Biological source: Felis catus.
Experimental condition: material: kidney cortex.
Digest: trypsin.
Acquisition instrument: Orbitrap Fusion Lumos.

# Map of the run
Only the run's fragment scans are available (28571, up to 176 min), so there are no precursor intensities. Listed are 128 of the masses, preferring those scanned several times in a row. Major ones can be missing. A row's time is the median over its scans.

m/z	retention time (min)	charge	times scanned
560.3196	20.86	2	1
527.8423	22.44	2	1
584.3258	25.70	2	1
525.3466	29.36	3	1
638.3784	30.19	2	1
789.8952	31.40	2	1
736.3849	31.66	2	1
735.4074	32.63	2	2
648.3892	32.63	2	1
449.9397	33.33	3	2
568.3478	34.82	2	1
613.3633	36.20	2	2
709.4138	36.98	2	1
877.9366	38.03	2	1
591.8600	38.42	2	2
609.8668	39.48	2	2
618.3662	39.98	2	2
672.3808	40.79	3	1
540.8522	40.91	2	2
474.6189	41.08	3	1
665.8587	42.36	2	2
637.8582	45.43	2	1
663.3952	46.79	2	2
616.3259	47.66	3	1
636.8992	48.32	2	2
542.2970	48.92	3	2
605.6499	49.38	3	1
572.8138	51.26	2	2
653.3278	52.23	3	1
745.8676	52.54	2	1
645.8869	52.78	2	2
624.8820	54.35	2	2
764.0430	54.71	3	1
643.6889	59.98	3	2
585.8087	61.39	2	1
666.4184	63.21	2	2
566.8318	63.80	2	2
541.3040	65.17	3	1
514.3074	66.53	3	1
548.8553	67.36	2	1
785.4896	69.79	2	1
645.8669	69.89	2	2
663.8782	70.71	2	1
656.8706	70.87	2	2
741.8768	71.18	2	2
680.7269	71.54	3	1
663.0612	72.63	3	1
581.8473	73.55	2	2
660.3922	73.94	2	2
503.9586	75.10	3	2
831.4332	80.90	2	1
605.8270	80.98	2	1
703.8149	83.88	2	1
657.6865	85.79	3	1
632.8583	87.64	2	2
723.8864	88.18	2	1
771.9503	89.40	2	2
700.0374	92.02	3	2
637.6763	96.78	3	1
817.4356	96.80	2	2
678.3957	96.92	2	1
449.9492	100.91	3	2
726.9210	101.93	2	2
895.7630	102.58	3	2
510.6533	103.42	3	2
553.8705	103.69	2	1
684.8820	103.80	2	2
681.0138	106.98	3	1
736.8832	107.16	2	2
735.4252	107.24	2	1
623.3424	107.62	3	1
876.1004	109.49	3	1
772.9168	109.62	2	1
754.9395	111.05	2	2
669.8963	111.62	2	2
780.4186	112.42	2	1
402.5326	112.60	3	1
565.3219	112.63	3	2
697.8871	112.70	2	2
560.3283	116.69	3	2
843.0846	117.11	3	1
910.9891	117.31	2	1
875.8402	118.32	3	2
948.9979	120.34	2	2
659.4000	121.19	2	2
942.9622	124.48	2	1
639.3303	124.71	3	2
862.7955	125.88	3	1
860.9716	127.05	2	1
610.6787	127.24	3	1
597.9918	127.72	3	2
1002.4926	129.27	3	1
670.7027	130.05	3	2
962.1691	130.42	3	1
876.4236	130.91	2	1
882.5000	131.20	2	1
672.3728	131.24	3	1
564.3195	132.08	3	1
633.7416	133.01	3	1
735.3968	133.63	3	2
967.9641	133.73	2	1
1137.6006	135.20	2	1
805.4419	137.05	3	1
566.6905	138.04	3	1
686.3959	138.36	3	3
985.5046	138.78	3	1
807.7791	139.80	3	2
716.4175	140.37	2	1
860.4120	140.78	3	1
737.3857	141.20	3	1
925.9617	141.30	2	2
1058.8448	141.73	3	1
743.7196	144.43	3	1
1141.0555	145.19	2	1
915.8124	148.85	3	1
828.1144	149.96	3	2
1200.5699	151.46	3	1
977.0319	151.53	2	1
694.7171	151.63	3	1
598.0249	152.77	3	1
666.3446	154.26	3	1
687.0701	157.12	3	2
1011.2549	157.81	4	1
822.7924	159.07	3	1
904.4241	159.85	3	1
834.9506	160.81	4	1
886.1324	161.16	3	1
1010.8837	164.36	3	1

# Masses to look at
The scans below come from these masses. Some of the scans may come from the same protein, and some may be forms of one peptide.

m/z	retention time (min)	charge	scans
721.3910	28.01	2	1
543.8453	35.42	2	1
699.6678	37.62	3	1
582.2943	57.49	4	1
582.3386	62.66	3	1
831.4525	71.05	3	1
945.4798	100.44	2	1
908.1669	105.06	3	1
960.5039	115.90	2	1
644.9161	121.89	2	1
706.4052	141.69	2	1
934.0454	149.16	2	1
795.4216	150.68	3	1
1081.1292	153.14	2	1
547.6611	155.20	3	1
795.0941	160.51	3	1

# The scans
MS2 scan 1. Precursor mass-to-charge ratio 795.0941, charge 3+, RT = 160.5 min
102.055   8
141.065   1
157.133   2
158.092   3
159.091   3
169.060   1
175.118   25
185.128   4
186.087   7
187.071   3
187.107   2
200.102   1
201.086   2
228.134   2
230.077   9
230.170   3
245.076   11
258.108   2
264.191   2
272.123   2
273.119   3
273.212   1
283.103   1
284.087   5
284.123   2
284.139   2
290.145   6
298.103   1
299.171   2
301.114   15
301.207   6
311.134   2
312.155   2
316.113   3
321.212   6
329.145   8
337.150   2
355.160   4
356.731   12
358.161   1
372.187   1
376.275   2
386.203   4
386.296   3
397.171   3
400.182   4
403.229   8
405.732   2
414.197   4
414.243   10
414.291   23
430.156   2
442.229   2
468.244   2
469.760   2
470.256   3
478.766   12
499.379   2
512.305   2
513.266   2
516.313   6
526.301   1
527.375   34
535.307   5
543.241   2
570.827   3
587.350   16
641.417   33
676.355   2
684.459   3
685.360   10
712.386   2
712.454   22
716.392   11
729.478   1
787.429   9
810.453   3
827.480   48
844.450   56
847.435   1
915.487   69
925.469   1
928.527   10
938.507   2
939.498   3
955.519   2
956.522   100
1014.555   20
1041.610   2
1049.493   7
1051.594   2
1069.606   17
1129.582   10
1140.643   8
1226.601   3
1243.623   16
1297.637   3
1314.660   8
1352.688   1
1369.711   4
Candidates:
1. [TMT6plex]-ALINADELANDVAGAEALLDR, probability 0.99
Marked peaks:
102.055 → E immonium
157.133 → LA-CO internal
158.092 → y1-NH3
175.118 → y1
185.128 → LA internal
186.087 → NA internal
187.071 → AD internal
200.102 → AGA internal
201.086 → AE internal
228.134 → IN internal
230.077 → ND internal
230.170 → cleaved tag
245.076 → DE internal
258.108 → GAE internal
272.123 → AEA internal
273.119 → y2-NH3
273.212 → a1
290.145 → y2
298.103 → ADE-H2O internal
299.171 → INA internal
301.114 → NAD internal
301.207 → b1
316.113 → ADE internal
329.145 → NDV internal
358.161 → DEL internal
386.203 → y3-NH3
386.296 → a2
400.182 → ANDV internal
403.229 → y3
414.197 → INAD internal
414.291 → b2
430.156 → NADE internal
499.379 → a3
516.313 → y4
527.375 → b3
587.350 → y5
641.417 → b4
684.459 → a5
712.454 → b5
716.392 → y6
787.429 → y7
810.453 → b6-NH3
827.480 → b6
844.450 → y8
915.487 → y9
928.527 → a7
938.507 → b7-H2O
939.498 → b7-NH3
956.522 → b7
1014.555 → y10
1041.610 → a8
1051.594 → b8-H2O
1069.606 → b8
1129.582 → y11
1140.643 → b9
1226.601 → y12-NH3
1243.623 → y12
1297.637 → y13-NH3
1314.660 → y13
1352.688 → b11-NH3
1369.711 → b11

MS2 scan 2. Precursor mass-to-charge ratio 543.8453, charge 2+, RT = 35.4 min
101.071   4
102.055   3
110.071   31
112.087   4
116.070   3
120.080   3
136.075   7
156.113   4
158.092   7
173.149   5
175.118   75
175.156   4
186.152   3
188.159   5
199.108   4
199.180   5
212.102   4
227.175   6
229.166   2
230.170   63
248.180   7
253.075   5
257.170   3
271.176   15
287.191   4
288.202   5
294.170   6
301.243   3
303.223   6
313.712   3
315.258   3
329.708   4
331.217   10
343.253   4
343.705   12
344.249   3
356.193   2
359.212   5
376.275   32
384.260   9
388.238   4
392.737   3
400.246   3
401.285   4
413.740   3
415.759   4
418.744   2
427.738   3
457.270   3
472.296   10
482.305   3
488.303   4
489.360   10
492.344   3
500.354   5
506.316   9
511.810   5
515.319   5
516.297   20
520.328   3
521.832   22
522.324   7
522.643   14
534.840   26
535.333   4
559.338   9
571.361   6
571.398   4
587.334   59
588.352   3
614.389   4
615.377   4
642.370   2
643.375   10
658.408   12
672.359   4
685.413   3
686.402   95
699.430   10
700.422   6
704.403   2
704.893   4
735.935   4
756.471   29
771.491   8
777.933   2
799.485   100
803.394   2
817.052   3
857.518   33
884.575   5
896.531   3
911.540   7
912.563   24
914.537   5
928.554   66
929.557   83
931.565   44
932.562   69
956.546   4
Candidates:
1. [TMT6plex]-TGQAVLIR, probability 0.99
Marked peaks:
101.071 → Q immonium
112.087 → R-NH3 immonium
158.092 → y1-NH3
175.118 → y1
230.170 → cleaved tag
271.176 → y2-NH3
288.202 → y2
303.223 → a1
331.217 → b1
356.193 → GQAV internal
384.260 → y3-NH3
388.238 → b2
401.285 → y3
488.303 → a3
500.354 → y4
516.297 → b3
534.840 → prec-H2O++
535.333 → prec-NH3++
559.338 → a4
587.334 → b4
658.408 → a5
686.402 → b5
756.471 → y7
771.491 → a6
799.485 → b6
884.575 → a7
912.563 → b7

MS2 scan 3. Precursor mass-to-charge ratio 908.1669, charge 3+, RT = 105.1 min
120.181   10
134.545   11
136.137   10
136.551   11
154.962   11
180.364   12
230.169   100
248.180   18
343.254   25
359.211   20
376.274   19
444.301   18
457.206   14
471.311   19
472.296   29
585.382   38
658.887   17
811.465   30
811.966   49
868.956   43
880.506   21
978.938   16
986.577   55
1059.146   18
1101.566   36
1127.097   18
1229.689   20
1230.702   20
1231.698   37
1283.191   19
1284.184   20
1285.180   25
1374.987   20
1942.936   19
Candidates:
1. [TMT6plex]-LQ[Deamidated]IASDENYK[TMT6plex]DPTNLQGK[TMT6plex], probability 0.60
2. [TMT6plex]-LQIASDEN[Deamidated]YK[TMT6plex]DPTNLQGK[TMT6plex], probability 0.25
Marked peaks for the leading candidate:
230.169 → cleaved tag
343.254 → b1
376.274 → y1
444.301 → a2
472.296 → b2
585.382 → b3
811.465 → y10++
811.966 → y10++ isotope
868.956 → b11++
986.577 → y7
1101.566 → b8

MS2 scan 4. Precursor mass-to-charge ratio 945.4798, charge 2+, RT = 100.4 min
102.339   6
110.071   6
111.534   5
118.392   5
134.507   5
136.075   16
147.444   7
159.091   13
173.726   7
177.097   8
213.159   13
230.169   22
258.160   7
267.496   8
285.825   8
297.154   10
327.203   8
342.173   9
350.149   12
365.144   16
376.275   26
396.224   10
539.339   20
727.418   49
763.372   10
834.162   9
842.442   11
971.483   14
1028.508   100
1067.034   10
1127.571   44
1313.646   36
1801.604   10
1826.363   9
Candidates:
1. VLNSYWVGEDSTYK[TMT6plex], probability 0.99
Marked peaks:
136.075 → Y immonium
159.091 → W immonium
213.159 → b2
230.169 → cleaved tag
327.203 → b3
350.149 → YW internal
365.144 → NSY internal
376.275 → y1
396.224 → b4-H2O
539.339 → y2
727.418 → y4
763.372 → b6
842.442 → y5
971.483 → y6
1028.508 → y7
1127.571 → y8
1313.646 → y9

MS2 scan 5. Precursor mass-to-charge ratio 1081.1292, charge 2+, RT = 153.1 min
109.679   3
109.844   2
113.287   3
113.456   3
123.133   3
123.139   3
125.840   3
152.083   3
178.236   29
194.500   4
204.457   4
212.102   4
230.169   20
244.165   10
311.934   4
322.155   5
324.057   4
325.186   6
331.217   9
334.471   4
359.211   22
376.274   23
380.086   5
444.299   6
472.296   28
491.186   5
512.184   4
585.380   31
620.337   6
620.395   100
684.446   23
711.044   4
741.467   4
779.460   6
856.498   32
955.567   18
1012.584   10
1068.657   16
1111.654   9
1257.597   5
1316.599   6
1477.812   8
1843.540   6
Candidates:
1. [TMT6plex]-EILVGDVGVTITDPFK[TMT6plex], probability 0.99
Marked peaks:
230.169 → cleaved tag
331.217 → a1
359.211 → b1
376.274 → y1
444.299 → a2
472.296 → b2
585.380 → b3
620.395 → y3
684.446 → b4
741.467 → b5
856.498 → b6
955.567 → b7
1012.584 → b8
1111.654 → b9
1477.812 → y12

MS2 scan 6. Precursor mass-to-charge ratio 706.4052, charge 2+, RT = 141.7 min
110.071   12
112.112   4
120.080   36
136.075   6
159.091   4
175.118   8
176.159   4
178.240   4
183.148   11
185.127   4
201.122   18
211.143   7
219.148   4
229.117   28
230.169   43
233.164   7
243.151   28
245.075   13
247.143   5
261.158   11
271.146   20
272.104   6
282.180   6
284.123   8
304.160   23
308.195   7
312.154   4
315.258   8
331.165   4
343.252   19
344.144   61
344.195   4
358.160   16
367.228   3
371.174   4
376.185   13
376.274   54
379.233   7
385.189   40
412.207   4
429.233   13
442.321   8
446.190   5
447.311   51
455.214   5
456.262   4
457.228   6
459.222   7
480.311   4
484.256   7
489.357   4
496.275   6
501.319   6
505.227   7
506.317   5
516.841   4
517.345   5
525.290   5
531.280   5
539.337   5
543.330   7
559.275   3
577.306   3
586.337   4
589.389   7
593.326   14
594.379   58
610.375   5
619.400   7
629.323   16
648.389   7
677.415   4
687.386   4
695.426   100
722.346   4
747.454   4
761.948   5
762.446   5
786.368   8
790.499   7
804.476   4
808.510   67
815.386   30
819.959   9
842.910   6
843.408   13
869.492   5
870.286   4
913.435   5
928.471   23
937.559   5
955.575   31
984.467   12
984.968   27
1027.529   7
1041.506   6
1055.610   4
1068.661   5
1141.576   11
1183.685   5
Candidates:
1. VEDLFLTFAK[TMT6plex], probability 0.99
Marked peaks:
120.080 → F immonium
201.122 → a2
229.117 → b2
230.169 → cleaved tag
233.164 → LF-CO internal
245.075 → ED internal
261.158 → LF internal
344.144 → b3
358.160 → EDL internal
376.185 → DLF internal
376.274 → y1
429.233 → a4
447.311 → y2
457.228 → b4
505.227 → EDLF internal
594.379 → y3
677.415 → y4-H2O
695.426 → y4
790.499 → y5-H2O
808.510 → y5
937.559 → y6-H2O
955.575 → y6
1068.661 → y7
1183.685 → y8

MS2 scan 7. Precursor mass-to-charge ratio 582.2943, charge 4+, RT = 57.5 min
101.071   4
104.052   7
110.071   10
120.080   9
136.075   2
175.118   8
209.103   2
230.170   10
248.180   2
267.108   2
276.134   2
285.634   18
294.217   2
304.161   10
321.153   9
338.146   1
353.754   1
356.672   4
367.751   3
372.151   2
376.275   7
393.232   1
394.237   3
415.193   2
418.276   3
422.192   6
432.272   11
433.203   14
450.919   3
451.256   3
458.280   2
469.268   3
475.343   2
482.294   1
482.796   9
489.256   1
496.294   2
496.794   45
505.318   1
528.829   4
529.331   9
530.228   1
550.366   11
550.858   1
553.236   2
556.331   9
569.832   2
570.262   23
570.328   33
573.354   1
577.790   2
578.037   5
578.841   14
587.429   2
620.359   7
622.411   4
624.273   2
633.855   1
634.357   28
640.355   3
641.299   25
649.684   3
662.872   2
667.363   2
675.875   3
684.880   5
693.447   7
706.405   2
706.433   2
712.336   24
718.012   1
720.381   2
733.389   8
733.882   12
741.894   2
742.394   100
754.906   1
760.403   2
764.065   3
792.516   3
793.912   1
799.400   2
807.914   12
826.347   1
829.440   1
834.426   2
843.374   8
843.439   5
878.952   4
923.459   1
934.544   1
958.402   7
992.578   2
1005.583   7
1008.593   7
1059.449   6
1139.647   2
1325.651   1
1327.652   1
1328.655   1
Candidates:
1. [TMT6plex]-K[TMT6plex]FEEFQTDMAAHEER, probability 0.99
Marked peaks:
101.071 → Q immonium
104.052 → M immonium
110.071 → H immonium
120.080 → F immonium
175.118 → y1
209.103 → AH internal
230.170 → cleaved tag
267.108 → HE internal
276.134 → FQ internal
285.634 → y4++
294.217 → b1++
304.161 → y2
321.153 → y5++
338.146 → AHE internal
356.672 → y6++
367.751 → b2++
415.193 → y3-H2O
422.192 → y7++
432.272 → b3++
433.203 → y3
496.794 → b4++
530.228 → y9++
553.236 → y4-NH3
570.262 → y4
570.328 → b5++
577.790 → prec-H2O++++
578.037 → prec-NH3++++
587.429 → b1
624.273 → y5-NH3
634.357 → b6++
641.299 → y5
675.875 → b7-H2O++
684.880 → b7++
712.336 → y6
718.012 → b14+++
733.389 → b8-H2O++
733.882 → b8-NH3++
742.394 → b8++
799.400 → b9-NH3++
807.914 → b9++
826.347 → y7-NH3
834.426 → b10-H2O++
843.374 → y7
843.439 → b10++
878.952 → b11++
958.402 → y8
992.578 → b4
1059.449 → y9
1139.647 → b5

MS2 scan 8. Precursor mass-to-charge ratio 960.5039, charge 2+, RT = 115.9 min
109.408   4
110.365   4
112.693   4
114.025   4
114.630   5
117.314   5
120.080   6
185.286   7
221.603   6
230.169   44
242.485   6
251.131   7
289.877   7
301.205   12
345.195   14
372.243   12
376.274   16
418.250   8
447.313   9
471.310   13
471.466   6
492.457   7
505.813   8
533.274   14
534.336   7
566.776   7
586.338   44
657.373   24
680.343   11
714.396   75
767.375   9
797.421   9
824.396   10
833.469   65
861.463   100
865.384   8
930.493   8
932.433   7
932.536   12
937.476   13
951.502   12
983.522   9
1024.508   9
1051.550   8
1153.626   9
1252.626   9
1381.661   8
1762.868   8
Candidates:
1. [TMT6plex]-DTSFSGLSVEEYK[TMT6plex], probability 0.99
Marked peaks:
120.080 → F immonium
230.169 → cleaved tag
345.195 → b1
376.274 → y1
418.250 → a2
533.274 → b3
680.343 → b4
767.375 → b5
797.421 → y4
824.396 → b6
937.476 → b7
951.502 → prec-H2O++
983.522 → y6
1024.508 → b8
1153.626 → y8
1252.626 → b10
1381.661 → b11

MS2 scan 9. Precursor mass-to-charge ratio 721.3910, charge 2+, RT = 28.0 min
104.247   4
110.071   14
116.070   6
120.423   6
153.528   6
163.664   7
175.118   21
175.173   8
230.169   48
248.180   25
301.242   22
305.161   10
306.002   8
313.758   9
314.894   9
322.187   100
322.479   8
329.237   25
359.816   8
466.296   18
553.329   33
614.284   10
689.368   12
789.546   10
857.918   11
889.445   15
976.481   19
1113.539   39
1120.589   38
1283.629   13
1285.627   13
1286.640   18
Candidates:
1. [TMT6plex]-VHSPQQVDFR, probability 0.99
Marked peaks:
110.071 → H immonium
175.118 → y1
230.169 → cleaved tag
301.242 → a1
305.161 → y2-NH3
322.187 → y2
329.237 → b1
466.296 → b2
553.329 → b3
889.445 → y7
976.481 → y8
1113.539 → y9
1120.589 → b8

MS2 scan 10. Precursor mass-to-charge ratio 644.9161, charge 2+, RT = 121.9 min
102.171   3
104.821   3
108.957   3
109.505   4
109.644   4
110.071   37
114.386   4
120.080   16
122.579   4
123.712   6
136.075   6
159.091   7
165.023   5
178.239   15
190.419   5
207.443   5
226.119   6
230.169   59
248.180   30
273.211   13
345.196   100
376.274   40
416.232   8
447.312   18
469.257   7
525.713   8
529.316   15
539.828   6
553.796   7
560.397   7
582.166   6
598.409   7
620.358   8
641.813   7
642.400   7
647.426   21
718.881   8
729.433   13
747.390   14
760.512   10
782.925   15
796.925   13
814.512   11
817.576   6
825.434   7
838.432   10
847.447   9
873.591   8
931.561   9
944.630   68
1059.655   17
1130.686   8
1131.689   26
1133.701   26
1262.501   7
Candidates:
1. [TMT6plex]-DAISLAIK[TMT6plex], probability 0.70
2. [TMT6plex]-DAILSAIK[TMT6plex], probability 0.25
Marked peaks for the leading candidate:
230.169 → cleaved tag
345.196 → b1
376.274 → y1
416.232 → b2
529.316 → b3
560.397 → y3
729.433 → b5
760.512 → y5
873.591 → y6
944.630 → y7

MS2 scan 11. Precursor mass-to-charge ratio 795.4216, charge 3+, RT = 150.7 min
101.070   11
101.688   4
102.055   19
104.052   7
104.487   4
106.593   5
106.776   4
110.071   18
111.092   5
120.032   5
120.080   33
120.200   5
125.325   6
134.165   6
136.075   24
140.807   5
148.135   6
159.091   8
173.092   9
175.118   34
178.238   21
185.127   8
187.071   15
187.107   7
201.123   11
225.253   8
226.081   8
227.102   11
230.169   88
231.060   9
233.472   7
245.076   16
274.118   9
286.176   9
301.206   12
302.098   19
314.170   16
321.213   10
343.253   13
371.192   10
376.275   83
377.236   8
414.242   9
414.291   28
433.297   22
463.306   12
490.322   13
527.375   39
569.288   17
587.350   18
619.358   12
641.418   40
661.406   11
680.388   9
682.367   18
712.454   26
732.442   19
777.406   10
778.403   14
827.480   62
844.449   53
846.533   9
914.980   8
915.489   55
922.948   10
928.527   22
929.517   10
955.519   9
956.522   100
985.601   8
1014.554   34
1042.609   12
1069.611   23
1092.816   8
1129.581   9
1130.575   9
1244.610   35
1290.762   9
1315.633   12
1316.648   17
Against scan 1, this peptide measures about 0.98 Da heavier. Recurring here: that scan's b7, b8, y1, y5, y8, y9, y10 and y11. Shifted by that mass: scan 1's y12 to 1244.610.
Candidates:
1. [TMT6plex]-ALINADELAN[Deamidated]DVAGAEALLDR, probability 0.90
Marked peaks:
102.055 → E immonium
175.118 → y1
185.127 → LA internal
187.071 → AD internal
230.169 → cleaved tag
231.060 → N[Deamidated]D internal
245.076 → DE internal
301.206 → b1
302.098 → AN[Deamidated]D internal
314.170 → ELA internal
414.291 → b2
527.375 → b3
587.350 → y5
641.418 → b4
712.454 → b5
827.480 → b6
844.449 → y8
915.489 → y9
928.527 → a7
956.522 → b7
1014.554 → y10
1069.611 → b8
1129.581 → y11
1130.575 → y11 isotope
1244.610 → y12

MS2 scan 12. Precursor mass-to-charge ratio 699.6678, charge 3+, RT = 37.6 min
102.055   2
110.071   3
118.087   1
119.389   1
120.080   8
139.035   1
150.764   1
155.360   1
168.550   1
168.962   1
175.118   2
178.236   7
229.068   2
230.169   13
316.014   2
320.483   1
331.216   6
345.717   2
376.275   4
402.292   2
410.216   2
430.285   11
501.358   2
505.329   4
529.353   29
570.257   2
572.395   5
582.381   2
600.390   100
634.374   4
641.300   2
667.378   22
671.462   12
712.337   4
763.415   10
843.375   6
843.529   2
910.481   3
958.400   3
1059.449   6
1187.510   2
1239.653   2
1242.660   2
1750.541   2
Relative to scan 7, this peptide measures about 229.17 Da lighter. The peaks in common include scan 7's y1, y4, y5, y6, y7, y8 and y9. Moved by the same mass: scan 7's b4 to 763.415, b5 to 910.481.
Candidates:
1. K[TMT6plex]FEEFQTDMAAHEER, probability 0.98
Marked peaks:
102.055 → E immonium
110.071 → H immonium
120.080 → F immonium
175.118 → y1
230.169 → cleaved tag
505.329 → b2
570.257 → y4
634.374 → b3
641.300 → y5
712.337 → y6
763.415 → b4
843.375 → y7
910.481 → b5
958.400 → y8
1059.449 → y9
1187.510 → y10

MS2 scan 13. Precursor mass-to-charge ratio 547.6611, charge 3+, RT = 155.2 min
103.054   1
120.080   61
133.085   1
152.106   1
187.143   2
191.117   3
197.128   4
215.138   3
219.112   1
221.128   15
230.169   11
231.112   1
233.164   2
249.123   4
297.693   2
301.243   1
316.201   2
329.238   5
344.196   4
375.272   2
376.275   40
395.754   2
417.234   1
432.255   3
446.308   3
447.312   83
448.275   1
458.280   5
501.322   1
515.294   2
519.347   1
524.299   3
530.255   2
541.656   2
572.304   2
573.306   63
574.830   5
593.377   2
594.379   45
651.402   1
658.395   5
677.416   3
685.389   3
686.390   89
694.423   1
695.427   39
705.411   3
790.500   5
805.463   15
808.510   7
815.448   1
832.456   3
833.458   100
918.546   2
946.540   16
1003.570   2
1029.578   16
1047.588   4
Against scan 6, this peptide measures about 229.17 Da heavier. Recurring here: scan 6's y1, y2, y3, y4 and y5. Moved by the same mass: scan 6's b2 to 458.280, b3 to 573.306, b4 to 686.390.
Candidates:
1. [TMT6plex]-VEDLFLTFAK[TMT6plex], probability 0.99
Marked peaks:
120.080 → F immonium
187.143 → LT-CO internal
191.117 → FA-CO internal
197.128 → LT-H2O internal
215.138 → LT internal
219.112 → FA internal
221.128 → TF-CO internal
230.169 → cleaved tag
231.112 → TF-H2O internal
249.123 → TF internal
297.693 → y3++
301.243 → a1
329.238 → b1
376.275 → y1
395.754 → y5-H2O++
447.312 → y2
458.280 → b2
541.656 → prec-H2O+++
573.306 → b3
594.379 → y3
658.395 → a4
677.416 → y4-H2O
686.390 → b4
695.427 → y4
790.500 → y5-H2O
805.463 → a5
808.510 → y5
815.448 → b5-H2O
833.458 → b5
918.546 → a6
946.540 → b6
1029.578 → b7-H2O
1047.588 → b7

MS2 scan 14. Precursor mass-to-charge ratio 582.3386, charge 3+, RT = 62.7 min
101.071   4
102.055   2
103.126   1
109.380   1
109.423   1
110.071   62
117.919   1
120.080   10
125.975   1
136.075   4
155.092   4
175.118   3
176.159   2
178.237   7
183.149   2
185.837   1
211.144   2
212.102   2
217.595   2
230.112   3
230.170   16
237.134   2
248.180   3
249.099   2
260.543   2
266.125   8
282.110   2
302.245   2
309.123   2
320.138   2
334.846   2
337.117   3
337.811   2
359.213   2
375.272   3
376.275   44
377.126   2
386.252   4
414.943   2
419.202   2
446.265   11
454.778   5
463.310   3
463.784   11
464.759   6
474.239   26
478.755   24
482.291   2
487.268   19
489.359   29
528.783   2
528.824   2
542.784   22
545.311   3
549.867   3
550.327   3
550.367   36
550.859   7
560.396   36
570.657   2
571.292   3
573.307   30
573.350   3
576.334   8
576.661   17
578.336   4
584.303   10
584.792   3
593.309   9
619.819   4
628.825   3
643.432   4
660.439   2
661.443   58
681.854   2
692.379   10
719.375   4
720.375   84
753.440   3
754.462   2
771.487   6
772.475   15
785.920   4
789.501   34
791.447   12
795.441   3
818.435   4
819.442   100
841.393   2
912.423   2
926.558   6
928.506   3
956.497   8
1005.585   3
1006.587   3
Candidates:
1. [TMT6plex]-EDVFVHQTAIK[TMT6plex], probability 0.99
Marked peaks:
101.071 → Q immonium
102.055 → E immonium
110.071 → H immonium
120.080 → F immonium
212.102 → QT-H2O internal
230.112 → QT internal
230.170 → cleaved tag
237.134 → VH internal
266.125 → HQ internal
359.213 → b1
376.275 → y1
386.252 → y5-H2O++
454.778 → y6-H2O++
463.784 → y6++
474.239 → b2
478.755 → b6++
489.359 → y2
542.784 → b7++
545.311 → a3
560.396 → y3
573.307 → b3
576.334 → prec-H2O+++
576.661 → prec-NH3+++
578.336 → y8-NH3++
584.303 → b8-H2O++
584.792 → b8-NH3++
593.309 → b8++
619.819 → b9-H2O++
628.825 → b9++
643.432 → y4-H2O
661.443 → y4
692.379 → a4
720.375 → b4
771.487 → y5-H2O
772.475 → y5-NH3
789.501 → y5
791.447 → a5
819.442 → b5
926.558 → y6
928.506 → a6
956.497 → b6

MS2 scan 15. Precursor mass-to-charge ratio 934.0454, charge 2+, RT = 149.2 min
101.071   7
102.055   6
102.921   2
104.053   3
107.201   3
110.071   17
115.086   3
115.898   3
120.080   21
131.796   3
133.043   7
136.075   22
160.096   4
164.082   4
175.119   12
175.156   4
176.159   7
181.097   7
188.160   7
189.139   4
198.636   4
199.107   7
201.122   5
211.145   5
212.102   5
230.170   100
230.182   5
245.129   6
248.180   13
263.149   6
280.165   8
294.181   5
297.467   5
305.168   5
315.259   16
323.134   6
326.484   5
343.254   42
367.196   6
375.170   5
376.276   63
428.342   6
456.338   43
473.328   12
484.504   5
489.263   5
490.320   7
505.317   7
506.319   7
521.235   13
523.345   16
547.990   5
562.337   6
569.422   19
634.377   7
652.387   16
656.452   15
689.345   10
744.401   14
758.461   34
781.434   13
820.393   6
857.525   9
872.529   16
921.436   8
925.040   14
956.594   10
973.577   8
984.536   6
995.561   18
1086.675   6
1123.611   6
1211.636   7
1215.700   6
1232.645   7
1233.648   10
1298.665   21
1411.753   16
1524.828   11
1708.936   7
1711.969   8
Candidates:
1. [TMT6plex]-LILSTDTLEEFK[TMT6plex], probability 0.99
Marked peaks:
102.055 → E immonium
120.080 → F immonium
201.122 → LS internal
230.170 → cleaved tag
315.259 → a1
343.254 → b1
376.276 → y1
428.342 → a2
456.338 → b2
506.319 → y2-NH3
523.345 → y2
569.422 → b3
634.377 → y3-H2O
652.387 → y3
656.452 → b4
781.434 → y4
872.529 → b6
925.040 → prec-H2O++
973.577 → b7
995.561 → y6
1211.636 → y8
1215.700 → b9
1298.665 → y9
1411.753 → y10
1524.828 → y11

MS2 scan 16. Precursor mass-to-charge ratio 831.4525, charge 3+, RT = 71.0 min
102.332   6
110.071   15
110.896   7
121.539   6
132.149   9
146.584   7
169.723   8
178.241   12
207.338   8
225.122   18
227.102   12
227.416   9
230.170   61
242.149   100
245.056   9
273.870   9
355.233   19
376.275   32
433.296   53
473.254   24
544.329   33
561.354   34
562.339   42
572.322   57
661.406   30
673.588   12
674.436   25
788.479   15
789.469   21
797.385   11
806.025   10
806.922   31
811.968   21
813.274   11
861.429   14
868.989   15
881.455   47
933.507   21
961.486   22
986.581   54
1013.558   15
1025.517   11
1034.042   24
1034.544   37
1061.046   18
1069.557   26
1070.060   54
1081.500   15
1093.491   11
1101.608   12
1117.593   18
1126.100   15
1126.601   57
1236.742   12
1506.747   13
Candidates:
1. LQIASDENYK[TMT6plex]DPTNLQGK[TMT6plex], probability 0.99
Marked peaks:
225.122 → b2-NH3
230.170 → cleaved tag
242.149 → b2
355.233 → b3
376.275 → y1
433.296 → y2
544.329 → y3-NH3
561.354 → y3
674.436 → y4
788.479 → y5
986.581 → y7
1025.517 → y14-NH3++
1034.042 → y14++
1034.544 → y14++ isotope
1061.046 → y15-NH3++
1069.557 → y15++
1070.060 → y15++ isotope
1101.608 → y8
1117.593 → y16-NH3++
1126.100 → y16++
1506.747 → b11

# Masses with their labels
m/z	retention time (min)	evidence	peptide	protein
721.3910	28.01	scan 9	[TMT6plex]-VHSPQQVDFR	MYLK
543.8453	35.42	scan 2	[TMT6plex]-TGQAVLIR	ACAD11
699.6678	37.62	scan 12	K[TMT6plex]FEEFQTDMAAHEER	SPTAN1
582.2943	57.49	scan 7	[TMT6plex]-K[TMT6plex]FEEFQTDMAAHEER	SPTAN1
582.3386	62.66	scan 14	[TMT6plex]-EDVFVHQTAIK[TMT6plex]	YBX1
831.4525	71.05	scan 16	LQIASDENYK[TMT6plex]DPTNLQGK[TMT6plex]	SPTAN1
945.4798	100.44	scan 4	VLNSYWVGEDSTYK[TMT6plex]	FGF3
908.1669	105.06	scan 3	[TMT6plex]-LQ[Deamidated]IASDENYK[TMT6plex]DPTNLQGK[TMT6plex] (site uncertain)	SPTAN1
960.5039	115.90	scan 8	[TMT6plex]-DTSFSGLSVEEYK[TMT6plex]	UQCC2
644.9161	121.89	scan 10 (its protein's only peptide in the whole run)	[TMT6plex]-DAISLAIK[TMT6plex] (uncertain)	APBA1, if the peptide is right (rests on one peptide)
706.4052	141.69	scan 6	VEDLFLTFAK[TMT6plex]	SPTAN1
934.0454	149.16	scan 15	[TMT6plex]-LILSTDTLEEFK[TMT6plex]	UQCC2
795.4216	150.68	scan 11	[TMT6plex]-ALINADELAN[Deamidated]DVAGAEALLDR	SPTAN1
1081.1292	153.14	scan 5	[TMT6plex]-EILVGDVGVTITDPFK[TMT6plex]	DSTN
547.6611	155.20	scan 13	[TMT6plex]-VEDLFLTFAK[TMT6plex]	SPTAN1
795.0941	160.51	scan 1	[TMT6plex]-ALINADELANDVAGAEALLDR	SPTAN1

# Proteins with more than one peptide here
- Scans 1, 3, 6, 7, 11, 12, 13 and 16: 4 peptides of Spectrin alpha, non-erythrocytic 1 (SPTAN1, A0ABI8AFX9). These scans cover residues 64-81, 190-204, 382-402 and 2089-2098 of its 2472 residues.
- Scans 8 and 15: 2 peptides of Mitochondrial nucleoid factor 1 (UQCC2, A0ABI7YS05). These scans cover residues 77-101 of its 136 residues.